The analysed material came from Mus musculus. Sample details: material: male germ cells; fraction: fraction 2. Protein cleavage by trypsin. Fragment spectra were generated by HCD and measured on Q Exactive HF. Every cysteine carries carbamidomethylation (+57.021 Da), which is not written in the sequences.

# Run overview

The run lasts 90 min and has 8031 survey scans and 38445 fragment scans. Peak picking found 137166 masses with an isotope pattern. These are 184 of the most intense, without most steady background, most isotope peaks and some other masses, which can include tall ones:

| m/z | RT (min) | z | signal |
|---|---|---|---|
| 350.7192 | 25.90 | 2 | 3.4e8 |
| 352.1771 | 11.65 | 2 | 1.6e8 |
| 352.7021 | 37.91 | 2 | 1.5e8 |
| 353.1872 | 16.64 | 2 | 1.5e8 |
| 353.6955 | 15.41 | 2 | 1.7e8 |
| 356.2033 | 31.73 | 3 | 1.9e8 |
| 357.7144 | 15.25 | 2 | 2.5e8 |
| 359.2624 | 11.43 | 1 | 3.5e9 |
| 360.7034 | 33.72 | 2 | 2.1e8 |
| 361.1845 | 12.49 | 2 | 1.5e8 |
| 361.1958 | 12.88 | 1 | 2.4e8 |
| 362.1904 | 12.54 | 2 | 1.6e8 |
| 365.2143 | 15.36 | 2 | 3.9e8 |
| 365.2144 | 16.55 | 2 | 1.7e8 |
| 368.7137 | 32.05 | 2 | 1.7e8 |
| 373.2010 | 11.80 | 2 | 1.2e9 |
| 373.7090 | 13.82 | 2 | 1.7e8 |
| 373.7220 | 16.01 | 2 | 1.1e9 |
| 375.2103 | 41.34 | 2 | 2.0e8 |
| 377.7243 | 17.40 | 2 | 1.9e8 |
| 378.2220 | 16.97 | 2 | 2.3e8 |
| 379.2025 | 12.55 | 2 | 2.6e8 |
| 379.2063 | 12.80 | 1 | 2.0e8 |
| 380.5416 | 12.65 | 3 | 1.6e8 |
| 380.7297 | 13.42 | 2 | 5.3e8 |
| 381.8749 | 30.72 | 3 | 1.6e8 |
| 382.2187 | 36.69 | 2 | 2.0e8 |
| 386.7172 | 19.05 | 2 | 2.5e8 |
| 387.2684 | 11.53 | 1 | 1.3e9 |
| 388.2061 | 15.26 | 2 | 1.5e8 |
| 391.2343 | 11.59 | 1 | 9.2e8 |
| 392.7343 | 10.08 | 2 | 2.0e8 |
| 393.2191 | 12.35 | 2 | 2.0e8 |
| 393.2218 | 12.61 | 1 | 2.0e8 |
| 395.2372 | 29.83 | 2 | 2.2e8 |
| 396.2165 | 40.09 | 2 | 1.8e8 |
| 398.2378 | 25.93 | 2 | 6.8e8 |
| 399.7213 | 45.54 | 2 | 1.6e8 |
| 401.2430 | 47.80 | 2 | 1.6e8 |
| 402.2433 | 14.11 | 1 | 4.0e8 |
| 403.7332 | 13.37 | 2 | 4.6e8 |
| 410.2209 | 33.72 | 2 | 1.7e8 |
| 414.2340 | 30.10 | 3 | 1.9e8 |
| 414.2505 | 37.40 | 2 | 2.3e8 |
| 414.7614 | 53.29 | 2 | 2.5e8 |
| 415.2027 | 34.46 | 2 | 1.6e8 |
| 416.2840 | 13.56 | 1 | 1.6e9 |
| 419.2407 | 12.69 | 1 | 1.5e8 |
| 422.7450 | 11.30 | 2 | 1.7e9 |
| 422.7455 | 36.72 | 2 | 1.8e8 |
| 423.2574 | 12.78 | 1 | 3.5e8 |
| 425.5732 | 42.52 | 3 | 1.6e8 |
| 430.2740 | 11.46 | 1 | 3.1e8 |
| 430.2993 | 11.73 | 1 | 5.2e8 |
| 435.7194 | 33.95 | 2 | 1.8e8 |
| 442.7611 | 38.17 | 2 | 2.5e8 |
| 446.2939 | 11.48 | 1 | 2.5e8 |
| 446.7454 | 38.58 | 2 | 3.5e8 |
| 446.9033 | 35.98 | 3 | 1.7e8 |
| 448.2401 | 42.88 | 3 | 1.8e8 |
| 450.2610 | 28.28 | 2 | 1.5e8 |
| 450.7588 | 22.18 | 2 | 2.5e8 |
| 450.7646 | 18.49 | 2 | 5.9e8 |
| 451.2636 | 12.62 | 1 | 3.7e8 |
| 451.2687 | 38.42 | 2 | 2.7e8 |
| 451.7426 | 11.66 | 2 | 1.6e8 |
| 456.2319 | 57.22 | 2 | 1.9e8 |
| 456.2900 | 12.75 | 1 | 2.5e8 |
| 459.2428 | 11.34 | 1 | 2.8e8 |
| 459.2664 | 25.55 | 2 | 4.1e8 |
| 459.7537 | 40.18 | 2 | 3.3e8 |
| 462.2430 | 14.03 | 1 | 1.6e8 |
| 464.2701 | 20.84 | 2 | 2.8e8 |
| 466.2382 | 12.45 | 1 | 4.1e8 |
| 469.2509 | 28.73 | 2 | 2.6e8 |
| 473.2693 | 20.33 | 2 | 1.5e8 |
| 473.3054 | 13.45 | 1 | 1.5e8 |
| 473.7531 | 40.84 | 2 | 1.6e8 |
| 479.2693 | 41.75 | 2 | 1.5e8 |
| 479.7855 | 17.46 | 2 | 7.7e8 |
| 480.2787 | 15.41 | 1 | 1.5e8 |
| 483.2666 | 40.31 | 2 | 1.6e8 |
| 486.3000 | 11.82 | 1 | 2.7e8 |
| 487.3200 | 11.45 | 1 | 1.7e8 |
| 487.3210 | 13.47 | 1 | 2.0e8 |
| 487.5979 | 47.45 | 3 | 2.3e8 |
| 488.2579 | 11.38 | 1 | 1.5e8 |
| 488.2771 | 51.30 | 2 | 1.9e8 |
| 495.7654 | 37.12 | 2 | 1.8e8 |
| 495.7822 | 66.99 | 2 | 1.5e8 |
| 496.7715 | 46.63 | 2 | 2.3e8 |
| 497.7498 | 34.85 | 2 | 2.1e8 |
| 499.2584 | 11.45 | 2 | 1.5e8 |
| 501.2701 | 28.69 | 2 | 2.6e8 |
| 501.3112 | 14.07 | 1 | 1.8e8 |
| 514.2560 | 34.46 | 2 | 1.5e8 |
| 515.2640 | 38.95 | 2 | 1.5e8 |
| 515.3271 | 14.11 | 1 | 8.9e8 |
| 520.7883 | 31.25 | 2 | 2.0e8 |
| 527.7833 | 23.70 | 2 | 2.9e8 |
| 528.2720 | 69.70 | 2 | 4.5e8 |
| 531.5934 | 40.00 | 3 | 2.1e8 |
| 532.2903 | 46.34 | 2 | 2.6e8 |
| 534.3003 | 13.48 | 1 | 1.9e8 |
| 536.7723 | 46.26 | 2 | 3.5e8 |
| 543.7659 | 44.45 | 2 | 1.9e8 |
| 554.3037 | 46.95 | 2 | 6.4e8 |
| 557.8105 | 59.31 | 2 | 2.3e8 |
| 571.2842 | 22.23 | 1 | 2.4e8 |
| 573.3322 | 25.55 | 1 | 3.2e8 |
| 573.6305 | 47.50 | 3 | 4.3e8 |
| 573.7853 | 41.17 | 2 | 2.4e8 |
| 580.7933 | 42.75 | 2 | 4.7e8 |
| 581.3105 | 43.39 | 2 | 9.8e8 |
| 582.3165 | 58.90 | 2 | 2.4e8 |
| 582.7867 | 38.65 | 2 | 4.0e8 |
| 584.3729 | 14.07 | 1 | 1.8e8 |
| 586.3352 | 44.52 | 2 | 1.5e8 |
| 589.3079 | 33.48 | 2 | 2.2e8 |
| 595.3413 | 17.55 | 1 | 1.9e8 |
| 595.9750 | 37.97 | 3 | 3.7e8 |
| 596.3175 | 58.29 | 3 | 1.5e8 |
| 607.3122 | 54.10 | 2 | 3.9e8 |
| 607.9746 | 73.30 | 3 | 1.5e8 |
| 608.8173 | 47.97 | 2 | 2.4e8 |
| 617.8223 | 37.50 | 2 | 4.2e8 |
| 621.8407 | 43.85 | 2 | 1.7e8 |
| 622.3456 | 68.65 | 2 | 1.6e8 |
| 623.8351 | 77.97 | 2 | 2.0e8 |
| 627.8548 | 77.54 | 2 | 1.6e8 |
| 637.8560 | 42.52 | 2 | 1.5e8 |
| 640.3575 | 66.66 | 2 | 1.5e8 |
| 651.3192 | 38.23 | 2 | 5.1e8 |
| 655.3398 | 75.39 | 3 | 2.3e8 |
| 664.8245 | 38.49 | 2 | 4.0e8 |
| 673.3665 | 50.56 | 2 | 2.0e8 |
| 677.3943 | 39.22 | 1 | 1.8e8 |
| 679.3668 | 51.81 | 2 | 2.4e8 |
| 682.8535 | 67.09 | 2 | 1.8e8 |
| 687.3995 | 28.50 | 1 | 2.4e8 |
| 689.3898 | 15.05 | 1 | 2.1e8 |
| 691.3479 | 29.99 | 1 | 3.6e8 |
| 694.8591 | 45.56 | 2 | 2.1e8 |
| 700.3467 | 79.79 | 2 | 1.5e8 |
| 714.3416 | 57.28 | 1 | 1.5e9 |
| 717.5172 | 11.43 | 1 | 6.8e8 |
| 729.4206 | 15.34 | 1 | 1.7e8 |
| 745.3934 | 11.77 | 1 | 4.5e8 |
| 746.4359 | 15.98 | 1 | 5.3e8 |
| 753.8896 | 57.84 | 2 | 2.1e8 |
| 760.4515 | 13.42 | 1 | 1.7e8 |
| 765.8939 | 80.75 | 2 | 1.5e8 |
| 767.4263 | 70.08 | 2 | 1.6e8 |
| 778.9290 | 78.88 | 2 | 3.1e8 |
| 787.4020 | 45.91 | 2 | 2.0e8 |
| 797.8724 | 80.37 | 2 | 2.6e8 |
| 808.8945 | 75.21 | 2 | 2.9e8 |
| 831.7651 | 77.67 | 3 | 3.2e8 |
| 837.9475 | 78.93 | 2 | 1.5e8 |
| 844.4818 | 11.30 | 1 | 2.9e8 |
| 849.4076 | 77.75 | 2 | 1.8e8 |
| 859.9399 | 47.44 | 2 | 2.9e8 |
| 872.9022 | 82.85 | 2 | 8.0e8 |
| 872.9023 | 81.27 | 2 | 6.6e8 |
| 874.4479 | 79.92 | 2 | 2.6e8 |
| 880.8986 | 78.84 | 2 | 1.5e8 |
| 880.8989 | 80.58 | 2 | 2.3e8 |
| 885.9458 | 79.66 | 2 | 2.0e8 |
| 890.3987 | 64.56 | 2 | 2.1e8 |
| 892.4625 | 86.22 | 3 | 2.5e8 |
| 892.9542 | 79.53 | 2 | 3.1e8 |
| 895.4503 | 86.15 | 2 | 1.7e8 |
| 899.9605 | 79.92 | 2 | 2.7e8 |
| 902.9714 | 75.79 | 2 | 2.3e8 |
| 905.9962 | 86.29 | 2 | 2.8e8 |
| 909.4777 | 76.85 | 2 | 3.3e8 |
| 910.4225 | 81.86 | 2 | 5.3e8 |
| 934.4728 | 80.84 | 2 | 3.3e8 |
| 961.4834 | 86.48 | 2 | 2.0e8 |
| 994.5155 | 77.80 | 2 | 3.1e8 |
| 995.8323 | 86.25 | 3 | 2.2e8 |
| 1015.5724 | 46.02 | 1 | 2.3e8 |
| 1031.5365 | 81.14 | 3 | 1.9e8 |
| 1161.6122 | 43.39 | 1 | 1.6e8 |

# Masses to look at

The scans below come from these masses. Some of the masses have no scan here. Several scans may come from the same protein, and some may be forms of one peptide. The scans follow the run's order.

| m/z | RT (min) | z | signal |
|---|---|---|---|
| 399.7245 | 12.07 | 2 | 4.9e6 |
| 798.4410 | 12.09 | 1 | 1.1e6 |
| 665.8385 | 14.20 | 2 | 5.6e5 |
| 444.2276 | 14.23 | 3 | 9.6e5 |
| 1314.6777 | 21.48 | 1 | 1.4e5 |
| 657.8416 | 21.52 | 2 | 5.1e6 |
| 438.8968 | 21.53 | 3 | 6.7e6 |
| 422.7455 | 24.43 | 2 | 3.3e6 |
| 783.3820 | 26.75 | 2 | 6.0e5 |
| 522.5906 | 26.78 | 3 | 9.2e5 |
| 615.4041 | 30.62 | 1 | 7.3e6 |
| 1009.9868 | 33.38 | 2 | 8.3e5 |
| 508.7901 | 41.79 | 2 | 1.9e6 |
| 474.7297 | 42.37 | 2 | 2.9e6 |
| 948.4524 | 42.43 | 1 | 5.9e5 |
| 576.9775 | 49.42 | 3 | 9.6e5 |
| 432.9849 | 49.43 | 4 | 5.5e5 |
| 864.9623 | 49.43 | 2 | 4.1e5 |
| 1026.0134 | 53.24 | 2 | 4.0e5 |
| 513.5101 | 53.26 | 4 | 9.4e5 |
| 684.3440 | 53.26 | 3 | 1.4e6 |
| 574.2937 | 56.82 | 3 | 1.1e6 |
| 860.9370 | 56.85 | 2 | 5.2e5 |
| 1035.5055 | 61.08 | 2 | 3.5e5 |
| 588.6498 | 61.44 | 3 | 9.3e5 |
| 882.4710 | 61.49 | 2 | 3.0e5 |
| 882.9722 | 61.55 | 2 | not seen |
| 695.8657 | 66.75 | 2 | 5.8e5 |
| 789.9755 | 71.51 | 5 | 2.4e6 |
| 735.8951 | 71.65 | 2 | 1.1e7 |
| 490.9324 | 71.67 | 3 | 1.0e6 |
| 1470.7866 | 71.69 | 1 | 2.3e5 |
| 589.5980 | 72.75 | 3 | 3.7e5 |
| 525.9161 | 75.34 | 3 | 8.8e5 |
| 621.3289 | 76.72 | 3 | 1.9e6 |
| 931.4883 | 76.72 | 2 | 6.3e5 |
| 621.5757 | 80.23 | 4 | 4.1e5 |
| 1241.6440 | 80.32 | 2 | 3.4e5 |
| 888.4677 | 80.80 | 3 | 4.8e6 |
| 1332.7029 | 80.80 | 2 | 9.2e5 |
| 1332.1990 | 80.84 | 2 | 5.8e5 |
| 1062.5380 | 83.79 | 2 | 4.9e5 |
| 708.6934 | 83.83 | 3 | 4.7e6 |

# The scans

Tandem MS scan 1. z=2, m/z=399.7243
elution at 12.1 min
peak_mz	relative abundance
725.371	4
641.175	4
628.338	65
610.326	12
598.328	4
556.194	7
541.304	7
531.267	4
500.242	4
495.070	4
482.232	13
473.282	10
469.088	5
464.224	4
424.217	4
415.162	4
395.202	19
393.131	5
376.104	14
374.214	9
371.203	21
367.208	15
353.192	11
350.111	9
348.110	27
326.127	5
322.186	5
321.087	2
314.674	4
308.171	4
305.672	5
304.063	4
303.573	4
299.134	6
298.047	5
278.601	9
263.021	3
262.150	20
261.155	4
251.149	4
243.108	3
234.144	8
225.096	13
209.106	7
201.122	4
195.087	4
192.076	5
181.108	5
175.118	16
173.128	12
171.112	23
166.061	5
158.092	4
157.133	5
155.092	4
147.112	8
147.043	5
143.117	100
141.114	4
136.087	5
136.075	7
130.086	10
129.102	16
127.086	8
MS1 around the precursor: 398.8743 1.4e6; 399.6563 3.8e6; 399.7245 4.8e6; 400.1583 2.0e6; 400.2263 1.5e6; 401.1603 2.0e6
Candidates:
1. AVSGLHSK: 0.99
Source protein: Kinesin-like protein KIF11 (Kif11, Q6P9P6)
Assigned peaks: 143.12 = a2, 628.34 = y6, 171.11 = b2, 371.20 = y3, 262.15 = y5-H2O++, 395.20 = int SGLH, 129.10 = y1-H2O, 225.10 = int HS, 610.33 = y6-H2O, 353.19 = y3-H2O, 130.09 = y1-NH3, 234.14 = y2, 147.11 = y1, 541.30 = y5, 308.17 = int GLH, 314.67 = y6++, 251.15 = int LH

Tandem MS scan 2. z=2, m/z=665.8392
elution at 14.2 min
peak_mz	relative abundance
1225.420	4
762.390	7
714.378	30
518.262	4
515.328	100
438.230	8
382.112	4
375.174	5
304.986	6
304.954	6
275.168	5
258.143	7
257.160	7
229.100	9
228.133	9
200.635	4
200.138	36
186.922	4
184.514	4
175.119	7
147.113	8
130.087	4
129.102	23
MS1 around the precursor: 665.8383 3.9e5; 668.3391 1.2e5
Candidates:
1. NIM(+15.99)NKPEVNQK: 0.99
Source protein: Kinesin-like protein KIF11 (Kif11, Q6P9P6)
Assigned peaks: 200.14 = a2, 714.38 = y6, 129.10 = y1-H2O, 228.13 = b2, 147.11 = y1, 258.14 = y2-NH3, 257.16 = y2-H2O, 275.17 = y2, 375.17 = b3, 130.09 = y1-NH3

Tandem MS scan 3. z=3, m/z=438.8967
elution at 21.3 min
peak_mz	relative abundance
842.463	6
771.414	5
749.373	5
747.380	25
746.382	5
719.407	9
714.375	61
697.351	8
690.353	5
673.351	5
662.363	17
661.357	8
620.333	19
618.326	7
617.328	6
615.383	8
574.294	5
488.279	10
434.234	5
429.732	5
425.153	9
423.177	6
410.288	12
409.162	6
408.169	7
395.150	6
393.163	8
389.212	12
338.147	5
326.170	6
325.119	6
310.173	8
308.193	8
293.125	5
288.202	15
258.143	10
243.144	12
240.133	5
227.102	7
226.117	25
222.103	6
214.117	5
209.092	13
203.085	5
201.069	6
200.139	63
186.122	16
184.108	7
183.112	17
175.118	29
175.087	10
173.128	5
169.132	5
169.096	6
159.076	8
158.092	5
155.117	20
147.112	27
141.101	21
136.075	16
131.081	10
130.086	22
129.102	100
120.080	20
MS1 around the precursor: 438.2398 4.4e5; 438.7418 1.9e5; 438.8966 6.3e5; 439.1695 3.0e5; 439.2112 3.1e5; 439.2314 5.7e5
Candidates:
1. NIMNKPEVNQK: 0.99
Source protein: Kinesin-like protein KIF11 (Kif11, Q6P9P6)
Assigned peaks: 129.10 = y1-H2O, 200.14 = a2, 714.38 = y6, 147.11 = y1, 130.09 = y1-NH3, 389.21 = y3, 258.14 = y2-NH3, 488.28 = y4, 697.35 = y6-NH3, 617.33 = y5, 326.17 = int PEV, 842.46 = y7

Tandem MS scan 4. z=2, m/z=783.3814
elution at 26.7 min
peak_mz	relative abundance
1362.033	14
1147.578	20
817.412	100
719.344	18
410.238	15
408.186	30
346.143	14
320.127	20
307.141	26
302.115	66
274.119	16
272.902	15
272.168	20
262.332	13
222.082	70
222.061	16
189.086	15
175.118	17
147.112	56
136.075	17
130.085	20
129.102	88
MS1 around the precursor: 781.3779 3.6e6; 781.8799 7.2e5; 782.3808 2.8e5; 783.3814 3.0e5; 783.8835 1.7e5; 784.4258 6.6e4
Candidates:
1. TSMVDSKPAAAVTCK: 0.99
Source protein: Biorientation of chromosomes in cell division protein 1-like 1 (Bod1l, E9Q6J5)
Assigned peaks: 817.41 = y8, 129.10 = y1-H2O, 302.12 = b3-H2O, 147.11 = y1, 408.19 = y3, 307.14 = y2, 130.09 = y1-NH3, 320.13 = b3, 1147.58 = y11, 189.09 = b2, 410.24 = int PAAAV, 346.14 = int MVD

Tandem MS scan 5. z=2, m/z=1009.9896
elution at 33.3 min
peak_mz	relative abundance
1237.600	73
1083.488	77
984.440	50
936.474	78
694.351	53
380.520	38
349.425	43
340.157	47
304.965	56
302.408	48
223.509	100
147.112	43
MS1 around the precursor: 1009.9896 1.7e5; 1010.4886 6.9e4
Candidates:
1. ASTSLANHSDVPNQYSTVK: 0.60
2. anything else: 0.40
Source protein: Biorientation of chromosomes in cell division protein 1-like 1 (Bod1l, E9Q6J5), if the peptide is right
Assigned peaks: 936.47 = y8, 1237.60 = y11, 984.44 = b10, 340.16 = int PNQ, 147.11 = y1

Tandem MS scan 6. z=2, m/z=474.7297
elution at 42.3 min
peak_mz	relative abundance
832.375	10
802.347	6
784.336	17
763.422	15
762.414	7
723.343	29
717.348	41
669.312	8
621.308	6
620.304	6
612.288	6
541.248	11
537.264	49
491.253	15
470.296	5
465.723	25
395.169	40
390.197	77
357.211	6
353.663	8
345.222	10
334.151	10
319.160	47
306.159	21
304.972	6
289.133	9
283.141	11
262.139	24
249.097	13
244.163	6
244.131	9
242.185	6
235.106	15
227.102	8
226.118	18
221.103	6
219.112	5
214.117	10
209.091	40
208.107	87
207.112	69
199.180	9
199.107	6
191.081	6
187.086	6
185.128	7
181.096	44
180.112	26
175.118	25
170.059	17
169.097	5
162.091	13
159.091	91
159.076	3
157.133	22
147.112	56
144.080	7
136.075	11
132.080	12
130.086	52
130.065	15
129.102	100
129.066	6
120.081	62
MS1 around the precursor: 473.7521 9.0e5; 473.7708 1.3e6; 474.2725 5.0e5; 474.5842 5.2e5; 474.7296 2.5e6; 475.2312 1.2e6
Candidates:
1. QPWFAGDK: 0.99
Source protein: Glutathione S-transferase Mu 6 (Gstm6, O35660)
Assigned peaks: 129.10 = y1-H2O, 159.09 = imm. W, 208.11 = b2-H2O, 390.20 = y4, 120.08 = imm. F, 147.11 = y1, 130.09 = y1-NH3, 537.26 = y5, 319.16 = y3, 395.17 = b3-NH3, 209.09 = b2-NH3, 723.34 = y6, 465.72 = p-H2O++, 262.14 = y2, 306.16 = int WF-CO, 226.12 = b2, 784.34 = b7-H2O, 541.25 = b4-H2O, 334.15 = int WF, 244.13 = y2-H2O, 669.31 = b6-H2O, 353.66 = y6-NH3++, 187.09 = y4-NH3++, 129.07 = int AG, 612.29 = b5-H2O, 802.35 = b7, 219.11 = int FA

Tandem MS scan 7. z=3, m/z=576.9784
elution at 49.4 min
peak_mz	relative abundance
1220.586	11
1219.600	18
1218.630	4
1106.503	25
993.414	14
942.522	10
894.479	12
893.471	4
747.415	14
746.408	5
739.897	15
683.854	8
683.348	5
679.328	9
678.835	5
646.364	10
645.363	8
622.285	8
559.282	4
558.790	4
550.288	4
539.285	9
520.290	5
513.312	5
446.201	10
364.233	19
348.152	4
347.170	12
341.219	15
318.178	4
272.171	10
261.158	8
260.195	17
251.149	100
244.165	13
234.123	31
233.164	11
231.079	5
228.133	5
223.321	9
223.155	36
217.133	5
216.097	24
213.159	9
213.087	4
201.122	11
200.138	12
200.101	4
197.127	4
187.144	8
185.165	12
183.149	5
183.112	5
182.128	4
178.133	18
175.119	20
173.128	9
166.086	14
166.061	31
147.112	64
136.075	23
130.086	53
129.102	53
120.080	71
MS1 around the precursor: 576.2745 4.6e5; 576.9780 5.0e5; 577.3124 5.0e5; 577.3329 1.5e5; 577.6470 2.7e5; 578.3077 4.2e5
Candidates:
1. LHLFSSEQREEIIK: 0.90
Source protein: DnaJ heat shock protein family (Hsp40) member C13 (Dnajc13, D4AFX7)
Assigned peaks: 251.15 = b2, 120.08 = imm. F, 147.11 = y1, 129.10 = y1-H2O, 130.09 = y1-NH3, 223.16 = a2, 364.23 = b3, 260.20 = y2, 739.90 = y12++, 233.16 = int LF-CO, 539.29 = y13+++, 187.14 = y3++, 261.16 = int LF, 683.85 = y11++ 13C, 683.35 = y11++, 678.84 = b11++, 1218.63 = y10

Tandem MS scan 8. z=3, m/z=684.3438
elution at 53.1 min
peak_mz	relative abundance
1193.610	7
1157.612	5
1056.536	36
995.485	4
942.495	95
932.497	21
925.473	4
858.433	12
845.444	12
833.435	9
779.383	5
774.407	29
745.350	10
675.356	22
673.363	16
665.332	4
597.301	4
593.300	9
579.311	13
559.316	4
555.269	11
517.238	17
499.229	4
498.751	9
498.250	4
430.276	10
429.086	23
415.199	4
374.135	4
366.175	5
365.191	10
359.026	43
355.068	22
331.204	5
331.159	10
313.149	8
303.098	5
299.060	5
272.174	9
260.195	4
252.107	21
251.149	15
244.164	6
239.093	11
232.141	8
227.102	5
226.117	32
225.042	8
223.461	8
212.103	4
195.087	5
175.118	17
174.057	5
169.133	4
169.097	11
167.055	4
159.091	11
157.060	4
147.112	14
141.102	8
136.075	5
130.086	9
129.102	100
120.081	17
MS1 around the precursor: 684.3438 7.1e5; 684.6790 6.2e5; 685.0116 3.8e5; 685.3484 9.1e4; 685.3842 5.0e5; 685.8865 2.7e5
Candidates:
1. SDKWIDIHNPATNEVVGR: 0.99
Source protein: Methylmalonate-semialdehyde/malonate-semialdehyde dehydrogenase [acylating], mitochondrial (Aldh6a1, Q9EQ20)
Assigned peaks: 942.50 = y9, 1056.54 = y10, 774.41 = y7, 517.24 = b4, 175.12 = y1, 673.36 = y6, 858.43 = b7, 845.44 = y8, 555.27 = b9++, 159.09 = imm. W, 430.28 = y4, 745.35 = b6, 331.16 = b3, 365.19 = int IHN, 313.15 = b3-H2O, 232.14 = y2, 1193.61 = y11, 331.20 = y3, 366.18 = int DIH, 925.47 = y9-NH3, 415.20 = int WID, 499.23 = b4-H2O, 995.49 = b8, 559.32 = y5, 597.30 = y11++, 498.25 = b8++

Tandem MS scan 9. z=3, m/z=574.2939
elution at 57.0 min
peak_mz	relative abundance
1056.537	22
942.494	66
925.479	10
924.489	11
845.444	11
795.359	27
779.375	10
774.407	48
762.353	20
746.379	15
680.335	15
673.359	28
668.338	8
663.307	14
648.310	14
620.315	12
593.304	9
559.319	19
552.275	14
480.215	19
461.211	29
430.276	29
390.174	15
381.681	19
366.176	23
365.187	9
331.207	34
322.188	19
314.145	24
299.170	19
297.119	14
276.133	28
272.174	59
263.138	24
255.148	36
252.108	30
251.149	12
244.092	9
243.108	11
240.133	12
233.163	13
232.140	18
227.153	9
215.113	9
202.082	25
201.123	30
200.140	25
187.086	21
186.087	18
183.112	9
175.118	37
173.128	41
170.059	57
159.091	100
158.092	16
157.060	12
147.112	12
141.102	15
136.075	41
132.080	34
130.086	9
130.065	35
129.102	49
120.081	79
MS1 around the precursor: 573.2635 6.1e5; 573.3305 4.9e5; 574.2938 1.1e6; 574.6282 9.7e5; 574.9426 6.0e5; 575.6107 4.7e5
Compared with scan 8, the neutral mass is about 330.15 Da lighter. Recurring here: that scan's y3, y4, y5, y6, y7, y8, y9 and y10.
Candidates:
1. WIDIHNPATNEVVGR: 0.99
Source protein: Methylmalonate-semialdehyde/malonate-semialdehyde dehydrogenase [acylating], mitochondrial (Aldh6a1, Q9EQ20)
Assigned peaks: 159.09 = imm. W, 942.49 = y9, 272.17 = a2, 774.41 = y7, 175.12 = y1, 331.21 = y3, 430.28 = y4, 673.36 = y6, 366.18 = int DIH, 1056.54 = y10, 762.35 = b6-NH3, 559.32 = y5, 381.68 = b6-NH3++, 480.22 = int DIHN, 232.14 = y2, 158.09 = y1-NH3, 924.49 = y9-H2O, 845.44 = y8, 779.38 = b6, 215.11 = y2-NH3

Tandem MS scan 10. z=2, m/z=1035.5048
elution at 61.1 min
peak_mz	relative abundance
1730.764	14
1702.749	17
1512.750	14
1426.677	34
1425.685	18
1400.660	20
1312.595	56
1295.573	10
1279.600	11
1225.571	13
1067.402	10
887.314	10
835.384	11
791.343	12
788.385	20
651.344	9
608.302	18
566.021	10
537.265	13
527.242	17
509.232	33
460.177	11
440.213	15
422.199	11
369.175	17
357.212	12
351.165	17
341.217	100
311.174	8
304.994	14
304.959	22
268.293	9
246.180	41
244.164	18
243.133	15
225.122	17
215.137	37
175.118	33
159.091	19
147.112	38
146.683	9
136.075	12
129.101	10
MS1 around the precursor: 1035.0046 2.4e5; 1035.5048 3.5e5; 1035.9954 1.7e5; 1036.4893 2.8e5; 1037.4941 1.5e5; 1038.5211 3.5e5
Candidates:
1. ELGSASVISWNHHEFEVK with an M+1 precursor: 0.90
Source protein: DnaJ heat shock protein family (Hsp40) member C13 (Dnajc13, D4AFX7)
Assigned peaks: 1312.60 = y10, 246.18 = y2, 147.11 = y1, 215.14 = a2, 1426.68 = y11 13C, 788.39 = y6, 1400.66 = b13-H2O, 159.09 = imm. W, 1425.69 = y11, 225.12 = b2-H2O, 369.18 = b4-H2O, 527.24 = b6-H2O, 243.13 = b2, 440.21 = b5-H2O, 1225.57 = y9, 357.21 = y3-H2O, 129.10 = y1-H2O, 1295.57 = y10-NH3

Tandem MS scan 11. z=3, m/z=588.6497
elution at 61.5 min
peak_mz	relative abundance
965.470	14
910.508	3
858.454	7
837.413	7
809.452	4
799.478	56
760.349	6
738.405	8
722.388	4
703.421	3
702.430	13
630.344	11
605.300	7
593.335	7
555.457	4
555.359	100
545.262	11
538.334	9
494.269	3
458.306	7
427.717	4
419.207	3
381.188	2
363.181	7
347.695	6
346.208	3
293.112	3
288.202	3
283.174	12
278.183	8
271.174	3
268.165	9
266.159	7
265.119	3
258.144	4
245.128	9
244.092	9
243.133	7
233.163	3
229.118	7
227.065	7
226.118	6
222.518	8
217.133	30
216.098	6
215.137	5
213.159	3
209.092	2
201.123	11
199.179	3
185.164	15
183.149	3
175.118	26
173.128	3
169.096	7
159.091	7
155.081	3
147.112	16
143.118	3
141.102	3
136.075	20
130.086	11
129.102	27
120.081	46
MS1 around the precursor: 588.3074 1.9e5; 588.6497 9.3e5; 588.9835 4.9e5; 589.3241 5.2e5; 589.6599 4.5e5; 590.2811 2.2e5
Candidates:
1. HKDLVEDQPFPGLLR: 0.99
Source protein: Mitochondrial mRNA pseudouridine synthase Rpusd3 (Rpusd3, Q14AI6)
Assigned peaks: 555.36 = y5, 799.48 = y7, 120.08 = imm. F, 217.13 = int PF-CO, 175.12 = y1, 185.16 = int LV-CO, 965.47 = b8, 702.43 = y6, 201.12 = int DL-CO, 268.17 = int PGL, 538.33 = y5-NH3, 245.13 = int PF, 244.09 = int DQ, 278.18 = y5++, 458.31 = y4, 593.34 = b5, 229.12 = int DL, 837.41 = b7, 266.16 = b2, 363.18 = b3-H2O, 605.30 = b10++, 216.10 = int DQ-CO, 226.12 = int QP, 722.39 = b6, 494.27 = b4, 155.08 = int PG, 419.21 = b7++, 213.16 = int LV, 910.51 = y8-NH3, 271.17 = y2-NH3, 288.20 = y2, 381.19 = b3

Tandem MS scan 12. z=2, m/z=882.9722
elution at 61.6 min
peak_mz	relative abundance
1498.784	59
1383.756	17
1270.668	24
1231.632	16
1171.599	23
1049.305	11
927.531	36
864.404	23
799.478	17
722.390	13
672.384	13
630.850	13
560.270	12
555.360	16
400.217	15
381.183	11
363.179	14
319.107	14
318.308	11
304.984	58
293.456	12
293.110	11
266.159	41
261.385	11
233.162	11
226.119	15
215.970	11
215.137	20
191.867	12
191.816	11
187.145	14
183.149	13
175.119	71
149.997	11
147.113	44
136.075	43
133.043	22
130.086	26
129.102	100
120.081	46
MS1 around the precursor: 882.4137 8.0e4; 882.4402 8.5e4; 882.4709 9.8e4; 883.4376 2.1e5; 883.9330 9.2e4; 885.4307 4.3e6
Candidates:
1. HKDLVEDQPFPGLLR with an M+1 precursor: 0.99
Source protein: Mitochondrial mRNA pseudouridine synthase Rpusd3 (Rpusd3, Q14AI6)
Assigned peaks: 175.12 = y1, 1498.78 = y13, 120.08 = imm. F, 266.16 = b2, 927.53 = y8, 1270.67 = y11, 1171.60 = y10, 1383.76 = y12, 799.48 = y7, 555.36 = y5, 226.12 = int QP, 363.18 = b3-H2O, 722.39 = b6, 381.18 = b3

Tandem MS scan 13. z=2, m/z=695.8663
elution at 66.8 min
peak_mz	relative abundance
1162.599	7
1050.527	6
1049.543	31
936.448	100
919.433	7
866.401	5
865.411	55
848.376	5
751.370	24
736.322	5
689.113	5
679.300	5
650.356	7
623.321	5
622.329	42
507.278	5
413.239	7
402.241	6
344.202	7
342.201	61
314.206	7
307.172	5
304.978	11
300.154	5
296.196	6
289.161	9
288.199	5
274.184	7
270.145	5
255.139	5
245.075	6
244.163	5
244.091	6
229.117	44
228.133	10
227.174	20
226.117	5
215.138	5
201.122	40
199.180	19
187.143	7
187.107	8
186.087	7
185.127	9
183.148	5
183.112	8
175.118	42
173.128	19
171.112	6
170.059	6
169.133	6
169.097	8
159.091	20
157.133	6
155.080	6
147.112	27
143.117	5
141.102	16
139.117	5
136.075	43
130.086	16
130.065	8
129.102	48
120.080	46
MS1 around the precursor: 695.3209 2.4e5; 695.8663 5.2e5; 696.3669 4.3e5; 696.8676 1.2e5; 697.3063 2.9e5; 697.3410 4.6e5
Candidates:
1. LDLLANEGYLNR: 0.99
Source protein: E3 ubiquitin-protein ligase TRIM37 (Trim37, Q6PCX9)
Assigned peaks: 936.45 = y8, 342.20 = b3, 865.41 = y7, 229.12 = b2, 136.08 = imm. Y, 622.33 = y5, 175.12 = y1, 201.12 = a2, 1049.54 = y9, 751.37 = y6, 227.17 = int LL, 199.18 = int LL-CO, 228.13 = int LN, 185.13 = int LA, 289.16 = y2, 413.24 = int DLLA, 314.21 = a3, 186.09 = int AN, 919.43 = y8-NH3, 157.13 = int LA-CO, 244.09 = int NE, 402.24 = y3, 848.38 = y7-NH3

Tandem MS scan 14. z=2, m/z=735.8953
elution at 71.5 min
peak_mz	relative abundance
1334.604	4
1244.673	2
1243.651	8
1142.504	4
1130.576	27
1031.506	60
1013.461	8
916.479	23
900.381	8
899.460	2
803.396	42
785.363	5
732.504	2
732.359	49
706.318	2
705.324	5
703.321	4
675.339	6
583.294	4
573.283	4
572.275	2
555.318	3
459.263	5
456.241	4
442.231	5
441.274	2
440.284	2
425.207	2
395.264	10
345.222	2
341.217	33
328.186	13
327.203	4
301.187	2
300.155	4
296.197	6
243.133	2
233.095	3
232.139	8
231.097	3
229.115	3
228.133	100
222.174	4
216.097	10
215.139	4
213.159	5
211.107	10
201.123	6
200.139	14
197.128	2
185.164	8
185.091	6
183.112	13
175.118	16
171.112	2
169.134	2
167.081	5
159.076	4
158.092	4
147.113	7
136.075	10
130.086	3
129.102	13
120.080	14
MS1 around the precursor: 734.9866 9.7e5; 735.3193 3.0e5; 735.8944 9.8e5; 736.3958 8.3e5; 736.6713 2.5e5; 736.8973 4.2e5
Candidates:
1. LNLVDLAGSENIGR: 0.99
Source protein: Kinesin-like protein KIF11 (Kif11, Q6P9P6)
Assigned peaks: 228.13 = b2, 1031.51 = y10, 732.36 = y7, 803.40 = y8, 341.22 = b3, 1130.58 = y11, 916.48 = y9, 175.12 = y1, 200.14 = a2, 328.19 = int LVD, 216.10 = int AGS, 211.11 = b2-NH3, 232.14 = y2, 185.16 = int LV-CO, 1243.65 = y12, 675.34 = y6, 201.12 = int DL-CO, 459.26 = y4, 213.16 = int LV, 327.20 = int NLV, 158.09 = y1-NH3, 300.16 = int DLA, 229.12 = int DL, 440.28 = b4, 899.46 = y9-NH3, 171.11 = int IG, 345.22 = y3

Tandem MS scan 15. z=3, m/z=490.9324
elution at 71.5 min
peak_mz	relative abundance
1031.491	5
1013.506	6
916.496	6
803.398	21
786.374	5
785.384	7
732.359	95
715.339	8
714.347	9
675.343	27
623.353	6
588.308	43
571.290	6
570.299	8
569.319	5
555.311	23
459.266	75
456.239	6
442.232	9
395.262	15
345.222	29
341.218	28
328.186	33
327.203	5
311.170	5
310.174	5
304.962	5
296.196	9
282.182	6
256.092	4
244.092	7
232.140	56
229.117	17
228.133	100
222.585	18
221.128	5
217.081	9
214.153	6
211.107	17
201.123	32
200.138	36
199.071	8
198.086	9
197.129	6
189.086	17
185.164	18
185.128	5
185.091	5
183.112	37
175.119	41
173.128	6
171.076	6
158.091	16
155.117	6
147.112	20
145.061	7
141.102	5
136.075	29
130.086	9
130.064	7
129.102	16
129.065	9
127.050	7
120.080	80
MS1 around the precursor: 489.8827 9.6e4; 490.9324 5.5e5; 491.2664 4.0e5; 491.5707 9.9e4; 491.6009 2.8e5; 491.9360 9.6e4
Same neutral mass as scan 14, at another charge and at about the same time. The peaks in common include that scan's b3, y1, y2, y3, y4, y6, y7 and y8.
Candidates:
1. LNLVDLAGSENIGR: 0.99
Source protein: Kinesin-like protein KIF11 (Kif11, Q6P9P6)
Assigned peaks: 228.13 = b2, 732.36 = y7, 459.27 = y4, 232.14 = y2, 588.31 = y5, 175.12 = y1, 200.14 = a2, 328.19 = int LVD, 201.12 = int DL-CO, 345.22 = y3, 341.22 = b3, 675.34 = y6, 555.31 = b5, 803.40 = y8, 211.11 = b2-NH3, 229.12 = int DL, 189.09 = int SE-CO, 158.09 = y1-NH3, 217.08 = int SE, 129.07 = int AG, 714.35 = y7-H2O, 570.30 = y5-H2O, 715.34 = y7-NH3, 199.07 = int SE-H2O, 785.38 = y8-H2O, 127.05 = int GS-H2O, 244.09 = int EN, 145.06 = int GS, 1013.51 = y10-H2O, 185.13 = int LA, 327.20 = int NLV, 786.37 = y8-NH3

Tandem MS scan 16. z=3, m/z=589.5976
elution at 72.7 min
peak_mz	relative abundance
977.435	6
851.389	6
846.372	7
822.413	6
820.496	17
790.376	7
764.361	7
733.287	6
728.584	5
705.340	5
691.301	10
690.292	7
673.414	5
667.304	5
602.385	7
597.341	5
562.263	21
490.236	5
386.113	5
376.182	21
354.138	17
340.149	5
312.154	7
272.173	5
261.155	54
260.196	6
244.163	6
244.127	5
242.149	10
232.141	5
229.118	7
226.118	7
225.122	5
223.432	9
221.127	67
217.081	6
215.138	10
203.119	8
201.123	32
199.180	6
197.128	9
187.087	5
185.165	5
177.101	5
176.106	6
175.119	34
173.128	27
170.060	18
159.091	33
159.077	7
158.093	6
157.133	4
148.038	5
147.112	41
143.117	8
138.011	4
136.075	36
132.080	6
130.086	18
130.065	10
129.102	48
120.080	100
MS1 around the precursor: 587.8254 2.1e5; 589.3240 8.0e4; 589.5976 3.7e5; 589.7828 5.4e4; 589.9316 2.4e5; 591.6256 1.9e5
Candidates:
1. TFTDHMLMVEWN(+0.98)NK: 0.95
Source protein: Branched-chain-amino-acid aminotransferase, mitochondrial (Bcat2, O35855)
Assigned peaks: 120.08 = imm. F, 221.13 = a2, 261.16 = y2, 129.10 = y1-H2O, 147.11 = y1, 159.09 = imm. W, 201.12 = int VE-CO, 562.26 = y4, 376.18 = y3, 130.09 = y1-NH3, 354.14 = int TDH, 691.30 = y5, 790.38 = y6, 229.12 = int VE, 846.37 = b7, 733.29 = b6, 977.44 = b8, 217.08 = int TD, 244.13 = y2-NH3

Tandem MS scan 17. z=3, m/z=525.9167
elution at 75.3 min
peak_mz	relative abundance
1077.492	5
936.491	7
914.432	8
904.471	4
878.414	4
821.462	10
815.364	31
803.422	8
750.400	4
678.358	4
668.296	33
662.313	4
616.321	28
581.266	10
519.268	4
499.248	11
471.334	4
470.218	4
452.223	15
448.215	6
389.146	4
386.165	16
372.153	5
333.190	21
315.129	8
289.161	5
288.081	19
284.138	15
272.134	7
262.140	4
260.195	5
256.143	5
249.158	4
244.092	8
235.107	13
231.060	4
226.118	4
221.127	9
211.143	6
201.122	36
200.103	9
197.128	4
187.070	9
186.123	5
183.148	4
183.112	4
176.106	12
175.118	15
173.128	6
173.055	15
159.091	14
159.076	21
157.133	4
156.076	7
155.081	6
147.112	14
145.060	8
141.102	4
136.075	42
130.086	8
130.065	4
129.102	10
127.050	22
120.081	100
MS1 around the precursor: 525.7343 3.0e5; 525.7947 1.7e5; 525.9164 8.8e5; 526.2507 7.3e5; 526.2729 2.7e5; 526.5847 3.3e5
Candidates:
1. DAGAALYVFSEYNR: 0.99
Source protein: Zinc phosphodiesterase ELAC protein 2 (Elac2, Q80Y81)
Assigned peaks: 120.08 = imm. F, 136.08 = imm. Y, 668.30 = y5, 815.36 = y6, 159.08 = a2, 386.17 = b5, 452.22 = y3, 175.12 = y1, 235.11 = int FS, 499.25 = b6, 581.27 = y4, 200.10 = int AGA, 187.07 = b2, 244.09 = b3, 315.13 = b4, 914.43 = y7, 272.13 = y2-NH3, 1077.49 = y8, 289.16 = y2, 662.31 = b7
Apparently also in the isolation window: GDDFPWWK/2 at m/z 525.73, with 147.11 = y1, 173.06 = b2, 288.08 = b3, 333.19 = y2, 519.27 = y3, 616.32 = y4, 878.41 = y6

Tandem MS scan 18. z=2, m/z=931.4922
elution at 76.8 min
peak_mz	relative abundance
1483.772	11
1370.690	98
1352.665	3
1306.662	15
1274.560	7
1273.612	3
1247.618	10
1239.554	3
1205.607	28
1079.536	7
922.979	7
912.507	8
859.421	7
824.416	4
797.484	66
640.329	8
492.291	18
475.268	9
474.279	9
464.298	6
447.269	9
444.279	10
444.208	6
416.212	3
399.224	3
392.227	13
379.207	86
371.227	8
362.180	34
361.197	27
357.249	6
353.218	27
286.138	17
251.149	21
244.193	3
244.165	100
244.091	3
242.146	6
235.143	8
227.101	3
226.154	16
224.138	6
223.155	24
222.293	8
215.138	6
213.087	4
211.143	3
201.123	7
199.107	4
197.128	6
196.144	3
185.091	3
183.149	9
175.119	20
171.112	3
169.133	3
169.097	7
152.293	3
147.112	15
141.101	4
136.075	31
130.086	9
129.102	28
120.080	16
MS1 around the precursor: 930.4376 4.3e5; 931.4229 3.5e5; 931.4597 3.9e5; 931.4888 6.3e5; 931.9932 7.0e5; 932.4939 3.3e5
Candidates:
1. QLHIPTMEN(+0.98)GPELILR: 0.90
Source protein: Branched-chain-amino-acid aminotransferase, mitochondrial (Bcat2, O35855)
Assigned peaks: 1370.69 = y12, 379.21 = b3, 797.48 = y7, 362.18 = b3-NH3, 361.20 = b3-H2O, 223.16 = int LH-CO, 251.15 = int LH, 175.12 = y1, 492.29 = b4, 1483.77 = y13, 474.28 = b4-H2O, 183.15 = int IP-CO, 475.27 = b4-NH3, 912.51 = y8, 922.98 = p-NH3++, 224.14 = b2-H2O, 464.30 = a4, 242.15 = b2, 199.11 = int PT, 211.14 = int IP, 171.11 = int PT-CO, 227.10 = int PE

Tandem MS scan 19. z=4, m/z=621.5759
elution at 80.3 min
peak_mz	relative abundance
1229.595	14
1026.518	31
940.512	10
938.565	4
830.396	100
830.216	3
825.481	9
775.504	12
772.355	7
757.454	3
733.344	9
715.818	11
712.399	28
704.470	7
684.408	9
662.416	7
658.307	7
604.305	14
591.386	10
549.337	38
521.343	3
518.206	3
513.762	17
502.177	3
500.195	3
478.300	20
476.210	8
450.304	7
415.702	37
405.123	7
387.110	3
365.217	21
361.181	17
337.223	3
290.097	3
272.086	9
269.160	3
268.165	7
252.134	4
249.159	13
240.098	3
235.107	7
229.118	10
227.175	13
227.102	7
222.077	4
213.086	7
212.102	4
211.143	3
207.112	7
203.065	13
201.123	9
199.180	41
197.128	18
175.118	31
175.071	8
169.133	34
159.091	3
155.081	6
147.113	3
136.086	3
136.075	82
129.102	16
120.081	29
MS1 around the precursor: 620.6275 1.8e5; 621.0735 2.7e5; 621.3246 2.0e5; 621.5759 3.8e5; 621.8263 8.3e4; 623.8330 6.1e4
Candidates:
1. ILPPGLLAYLDSSDPVPEKDADR with an M+2 precursor: 0.99
Source protein: DnaJ heat shock protein family (Hsp40) member C13 (Dnajc13, D4AFX7)
Assigned peaks: 830.40 = y7, 136.08 = imm. Y, 199.18 = a2, 549.34 = int PPGLLA, 415.70 = y7++, 169.13 = int PV-CO, 175.12 = y1, 1026.52 = y9, 365.22 = int LPPG, 478.30 = b5, 197.13 = int PV, 513.76 = y9++, 361.18 = y3, 604.31 = y5, 227.18 = b2, 203.07 = int DS, 775.50 = b8, 715.82 = y13++, 591.39 = b6, 229.12 = int LD, 201.12 = int LD-CO, 272.09 = int DSS-H2O, 733.34 = y6, 175.07 = int SS, 476.21 = y4, 213.09 = int DP, 658.31 = y12++, 772.36 = y14++, 450.30 = a5, 227.10 = int PE, 704.47 = b7, 207.11 = int AY-CO, 268.17 = int PGL, 405.12 = int DSSD, 235.11 = int AY, 155.08 = int PG, 252.13 = int PPG, 938.57 = b9, 211.14 = int LP, 290.10 = int DSS

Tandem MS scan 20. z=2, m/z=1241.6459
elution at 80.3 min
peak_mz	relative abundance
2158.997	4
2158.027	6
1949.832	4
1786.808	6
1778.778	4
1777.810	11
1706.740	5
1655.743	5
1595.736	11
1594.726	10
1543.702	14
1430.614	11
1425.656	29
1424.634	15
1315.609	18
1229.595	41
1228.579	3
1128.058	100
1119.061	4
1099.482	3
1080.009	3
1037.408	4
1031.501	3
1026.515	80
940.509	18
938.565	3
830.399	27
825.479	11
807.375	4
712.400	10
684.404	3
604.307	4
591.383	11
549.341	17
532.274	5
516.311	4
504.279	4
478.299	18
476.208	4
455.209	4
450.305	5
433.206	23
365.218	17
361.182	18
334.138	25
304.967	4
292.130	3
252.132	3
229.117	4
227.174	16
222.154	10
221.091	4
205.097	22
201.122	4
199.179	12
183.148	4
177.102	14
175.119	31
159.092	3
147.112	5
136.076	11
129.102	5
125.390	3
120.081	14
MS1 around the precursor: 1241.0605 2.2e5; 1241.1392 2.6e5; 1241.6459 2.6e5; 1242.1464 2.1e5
Candidates:
1. ILPPGLLAYLDSSDPVPEKDADR with an M+1 precursor: 0.99
Source protein: DnaJ heat shock protein family (Hsp40) member C13 (Dnajc13, D4AFX7)
Assigned peaks: 1128.06 = y21++, 1026.52 = y9, 175.12 = y1, 830.40 = y7, 361.18 = y3, 1315.61 = y12, 478.30 = b5, 549.34 = int PPGLLA, 365.22 = int LPPG, 227.17 = b2, 1543.70 = y14, 199.18 = a2, 136.08 = imm. Y, 1777.81 = y16, 1430.61 = y13, 591.38 = b6, 2158.03 = y20, 450.31 = a5, 1119.06 = y21-H2O++, 201.12 = int LD-CO, 604.31 = y5, 229.12 = int LD, 476.21 = y4, 252.13 = int PPG, 1228.58 = y11, 938.57 = b9

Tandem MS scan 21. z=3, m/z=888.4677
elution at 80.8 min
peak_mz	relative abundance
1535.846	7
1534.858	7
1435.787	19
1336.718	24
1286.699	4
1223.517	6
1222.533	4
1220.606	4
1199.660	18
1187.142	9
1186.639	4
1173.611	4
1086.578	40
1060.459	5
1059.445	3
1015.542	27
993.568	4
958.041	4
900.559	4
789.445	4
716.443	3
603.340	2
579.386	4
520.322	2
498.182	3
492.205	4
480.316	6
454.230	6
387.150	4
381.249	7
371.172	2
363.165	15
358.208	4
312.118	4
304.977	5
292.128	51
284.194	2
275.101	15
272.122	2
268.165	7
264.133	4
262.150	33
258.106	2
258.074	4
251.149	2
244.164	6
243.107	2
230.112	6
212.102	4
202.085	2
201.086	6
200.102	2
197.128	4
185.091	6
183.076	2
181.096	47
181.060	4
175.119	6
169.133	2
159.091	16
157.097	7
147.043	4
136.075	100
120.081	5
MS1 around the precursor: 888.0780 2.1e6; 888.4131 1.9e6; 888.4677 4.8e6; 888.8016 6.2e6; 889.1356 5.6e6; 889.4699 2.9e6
Candidates:
1. YQAEADAPVALVVHIAPESVLIDSR: 0.99
Source protein: Zinc phosphodiesterase ELAC protein 2 (Elac2, Q80Y81)
Assigned peaks: 136.08 = imm. Y, 292.13 = b2, 1086.58 = y10, 262.15 = y2, 1015.54 = y9, 1336.72 = y12, 1435.79 = y13, 1199.66 = y11, 275.10 = b2-NH3, 363.17 = b3, 1187.14 = y23++ 13C, 268.17 = int APV, 1534.86 = y14, 381.25 = int PVAL, 201.09 = int AE, 175.12 = y1, 480.32 = int PVALV, 387.15 = int AEAD, 958.04 = y18++, 579.39 = int PVALVV, 197.13 = int PV, 1186.64 = y23++, 492.21 = b4, 993.57 = y19++, 789.45 = y7, 264.13 = a2, 603.34 = y5, 183.08 = int AE-H2O, 200.10 = int QA, 284.19 = int VAL, 272.12 = int AEA, 251.15 = int HI, 258.11 = int ADA, 169.13 = int PV-CO

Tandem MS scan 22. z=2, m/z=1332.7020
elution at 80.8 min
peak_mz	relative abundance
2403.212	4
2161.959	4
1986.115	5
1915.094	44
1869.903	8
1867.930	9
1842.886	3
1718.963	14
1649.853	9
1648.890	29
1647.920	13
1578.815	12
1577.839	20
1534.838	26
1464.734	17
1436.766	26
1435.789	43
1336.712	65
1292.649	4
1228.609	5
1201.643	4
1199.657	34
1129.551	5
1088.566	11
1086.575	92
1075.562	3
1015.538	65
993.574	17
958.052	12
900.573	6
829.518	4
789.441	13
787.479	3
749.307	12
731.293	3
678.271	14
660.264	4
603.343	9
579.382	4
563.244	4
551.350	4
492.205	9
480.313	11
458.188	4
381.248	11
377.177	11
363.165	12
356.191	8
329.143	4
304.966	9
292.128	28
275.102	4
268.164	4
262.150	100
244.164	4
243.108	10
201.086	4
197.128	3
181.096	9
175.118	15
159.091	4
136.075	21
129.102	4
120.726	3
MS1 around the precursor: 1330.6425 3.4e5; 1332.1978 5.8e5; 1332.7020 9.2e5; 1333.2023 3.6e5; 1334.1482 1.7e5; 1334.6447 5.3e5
Candidates:
1. YQAEADAPVALVVHIAPESVLIDSR with an M+1 precursor: 0.99
Source protein: Zinc phosphodiesterase ELAC protein 2 (Elac2, Q80Y81)
Assigned peaks: 262.15 = y2, 1086.58 = y10, 1336.71 = y12, 1015.54 = y9, 1915.09 = y18, 1435.79 = y13, 1199.66 = y11, 1648.89 = b16, 292.13 = b2, 1534.84 = y14, 136.08 = imm. Y, 1577.84 = b15, 993.57 = y19++, 1464.73 = b14, 175.12 = y1, 1718.96 = y16, 678.27 = b6, 1647.92 = y15, 789.44 = y7, 749.31 = b7, 958.05 = y18++, 363.17 = b3, 480.31 = int PVALV, 381.25 = int PVAL, 377.18 = y3, 603.34 = y5, 492.21 = b4, 1228.61 = b12, 1129.55 = b11, 1986.12 = y19, 268.16 = int APV, 563.24 = b5, 201.09 = int AE, 660.26 = b6-H2O, 579.38 = int PVALVV, 329.14 = int QAE, 275.10 = b2-NH3, 1201.64 = b23++, 197.13 = int PV, 731.29 = b7-H2O

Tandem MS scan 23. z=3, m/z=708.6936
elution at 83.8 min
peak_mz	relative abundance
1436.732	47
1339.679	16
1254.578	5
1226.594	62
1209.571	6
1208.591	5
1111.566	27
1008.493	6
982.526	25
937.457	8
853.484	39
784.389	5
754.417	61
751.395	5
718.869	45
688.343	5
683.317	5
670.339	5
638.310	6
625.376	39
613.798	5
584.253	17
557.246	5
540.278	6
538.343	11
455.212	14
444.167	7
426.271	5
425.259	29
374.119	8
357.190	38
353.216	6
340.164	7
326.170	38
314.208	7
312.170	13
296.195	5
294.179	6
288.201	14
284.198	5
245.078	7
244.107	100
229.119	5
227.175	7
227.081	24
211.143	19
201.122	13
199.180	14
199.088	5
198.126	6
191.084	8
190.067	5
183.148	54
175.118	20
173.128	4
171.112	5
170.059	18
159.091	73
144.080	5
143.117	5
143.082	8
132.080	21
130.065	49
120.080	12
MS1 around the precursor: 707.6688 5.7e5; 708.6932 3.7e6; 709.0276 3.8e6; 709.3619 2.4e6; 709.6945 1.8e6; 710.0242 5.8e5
Candidates:
1. WGLLSMPIDEEVESLHLR: 0.99
Source protein: DnaJ heat shock protein family (Hsp40) member C13 (Dnajc13, D4AFX7)
Assigned peaks: 244.11 = b2, 159.09 = imm. W, 1226.59 = y10, 754.42 = y6, 183.15 = int PI-CO, 1436.73 = y12, 718.87 = y12++, 625.38 = y5, 853.48 = y7, 357.19 = b3, 326.17 = int PID, 425.26 = y3, 1111.57 = y9, 982.53 = y8, 175.12 = y1, 211.14 = int PI, 584.25 = int PIDEE, 1339.68 = y11, 288.20 = y2, 199.18 = int LL-CO, 455.21 = int PIDE, 201.12 = int LS, 538.34 = y4, 374.12 = int DEE, 245.08 = int DE, 227.18 = int LL, 314.21 = int LLS, 1209.57 = y10-NH3, 171.11 = int GL, 296.20 = int LLS-H2O, 1208.59 = y10-H2O, 613.80 = y10++, 284.20 = int GLL, 688.34 = b6, 683.32 = int PIDEEV, 143.12 = int GL-CO, 670.34 = y11++, 784.39 = y13++, 173.13 = int LS-CO

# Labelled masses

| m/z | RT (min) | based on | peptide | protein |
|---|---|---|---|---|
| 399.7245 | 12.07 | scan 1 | AVSGLHSK | Kif11 |
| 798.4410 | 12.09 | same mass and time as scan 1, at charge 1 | AVSGLHSK | Kif11 |
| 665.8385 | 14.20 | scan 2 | NIM(+15.99)NKPEVNQK | Kif11 |
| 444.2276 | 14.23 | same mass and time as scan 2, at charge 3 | NIM(+15.99)NKPEVNQK | Kif11 |
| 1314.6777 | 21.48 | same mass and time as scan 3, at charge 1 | NIMNKPEVNQK | Kif11 |
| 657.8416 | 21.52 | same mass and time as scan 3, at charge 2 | NIMNKPEVNQK | Kif11 |
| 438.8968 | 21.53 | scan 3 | NIMNKPEVNQK | Kif11 |
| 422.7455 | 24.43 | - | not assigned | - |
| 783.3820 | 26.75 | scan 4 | TSMVDSKPAAAVTCK | Bod1l |
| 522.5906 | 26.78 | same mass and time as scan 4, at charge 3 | TSMVDSKPAAAVTCK | Bod1l |
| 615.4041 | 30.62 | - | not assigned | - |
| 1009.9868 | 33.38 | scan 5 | ASTSLANHSDVPNQYSTVK (uncertain) | Bod1l, if the peptide is right |
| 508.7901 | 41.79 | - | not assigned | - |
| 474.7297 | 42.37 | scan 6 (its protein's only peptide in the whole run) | QPWFAGDK | Gstm6 (rests on one peptide) |
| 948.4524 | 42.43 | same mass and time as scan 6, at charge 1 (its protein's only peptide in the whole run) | QPWFAGDK | Gstm6 (rests on one peptide) |
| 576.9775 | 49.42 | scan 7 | LHLFSSEQREEIIK | Dnajc13 |
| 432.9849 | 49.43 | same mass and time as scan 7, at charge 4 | LHLFSSEQREEIIK | Dnajc13 |
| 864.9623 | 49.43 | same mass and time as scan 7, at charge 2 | LHLFSSEQREEIIK | Dnajc13 |
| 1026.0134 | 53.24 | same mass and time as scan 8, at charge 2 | SDKWIDIHNPATNEVVGR | Aldh6a1 |
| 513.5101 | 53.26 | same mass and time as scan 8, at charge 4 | SDKWIDIHNPATNEVVGR | Aldh6a1 |
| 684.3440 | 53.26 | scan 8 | SDKWIDIHNPATNEVVGR | Aldh6a1 |
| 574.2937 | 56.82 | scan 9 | WIDIHNPATNEVVGR | Aldh6a1 |
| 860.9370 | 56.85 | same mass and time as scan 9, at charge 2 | WIDIHNPATNEVVGR | Aldh6a1 |
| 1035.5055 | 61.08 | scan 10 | ELGSASVISWNHHEFEVK with an M+1 precursor | Dnajc13 |
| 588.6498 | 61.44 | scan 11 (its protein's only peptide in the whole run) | HKDLVEDQPFPGLLR | Rpusd3 (rests on one peptide) |
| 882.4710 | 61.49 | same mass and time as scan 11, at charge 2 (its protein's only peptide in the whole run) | HKDLVEDQPFPGLLR | Rpusd3 (rests on one peptide) |
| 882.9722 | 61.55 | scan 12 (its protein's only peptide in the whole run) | HKDLVEDQPFPGLLR with an M+1 precursor | Rpusd3 (rests on one peptide) |
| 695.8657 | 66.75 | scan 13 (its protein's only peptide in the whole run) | LDLLANEGYLNR | Trim37 (rests on one peptide) |
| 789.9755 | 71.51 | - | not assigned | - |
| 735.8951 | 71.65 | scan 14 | LNLVDLAGSENIGR | Kif11 |
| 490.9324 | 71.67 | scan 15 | LNLVDLAGSENIGR | Kif11 |
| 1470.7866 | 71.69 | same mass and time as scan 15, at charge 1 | LNLVDLAGSENIGR | Kif11 |
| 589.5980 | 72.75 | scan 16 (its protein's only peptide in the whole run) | TFTDHMLMVEWN(+0.98)NK | Bcat2 (rests on one peptide) |
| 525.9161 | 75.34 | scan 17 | DAGAALYVFSEYNR | Elac2 |
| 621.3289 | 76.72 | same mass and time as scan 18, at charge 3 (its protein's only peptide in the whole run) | QLHIPTMEN(+0.98)GPELILR | Bcat2 (rests on one peptide) |
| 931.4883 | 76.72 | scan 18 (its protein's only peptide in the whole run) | QLHIPTMEN(+0.98)GPELILR | Bcat2 (rests on one peptide) |
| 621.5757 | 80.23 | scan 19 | ILPPGLLAYLDSSDPVPEKDADR with an M+2 precursor | Dnajc13 |
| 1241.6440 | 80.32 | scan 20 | ILPPGLLAYLDSSDPVPEKDADR with an M+1 precursor | Dnajc13 |
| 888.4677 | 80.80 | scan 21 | YQAEADAPVALVVHIAPESVLIDSR | Elac2 |
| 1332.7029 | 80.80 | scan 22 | YQAEADAPVALVVHIAPESVLIDSR with an M+1 precursor | Elac2 |
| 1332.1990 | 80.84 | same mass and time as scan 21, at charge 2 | YQAEADAPVALVVHIAPESVLIDSR | Elac2 |
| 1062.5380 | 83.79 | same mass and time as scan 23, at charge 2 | WGLLSMPIDEEVESLHLR | Dnajc13 |
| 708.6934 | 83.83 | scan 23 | WGLLSMPIDEEVESLHLR | Dnajc13 |

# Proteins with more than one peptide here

- Scans 1, 2, 3, 14 and 15: 3 peptides of Kinesin-like protein KIF11 (Kif11, Q6P9P6). These scans cover residues 260-273, 357-367 and 508-515 of its 1052 residues.
- Scans 7, 10, 19, 20 and 23: 4 peptides of DnaJ heat shock protein family (Hsp40) member C13 (Dnajc13, D4AFX7). These scans cover residues 179-192, 343-360, 655-677 and 805-822 of its 2248 residues.
- Scans 8 and 9: 2 peptides of Methylmalonate-semialdehyde/malonate-semialdehyde dehydrogenase [acylating], mitochondrial (Aldh6a1, Q9EQ20). These scans cover residues 53-70 of its 535 residues.
- Scans 16 and 18: 2 peptides of Branched-chain-amino-acid aminotransferase, mitochondrial (Bcat2, O35855). These scans cover residues 60-73 and 357-372 of its 393 residues.
- Scans 17, 21 and 22: 2 peptides of Zinc phosphodiesterase ELAC protein 2 (Elac2, Q80Y81). These scans cover residues 61-74 and 325-349 of its 831 residues.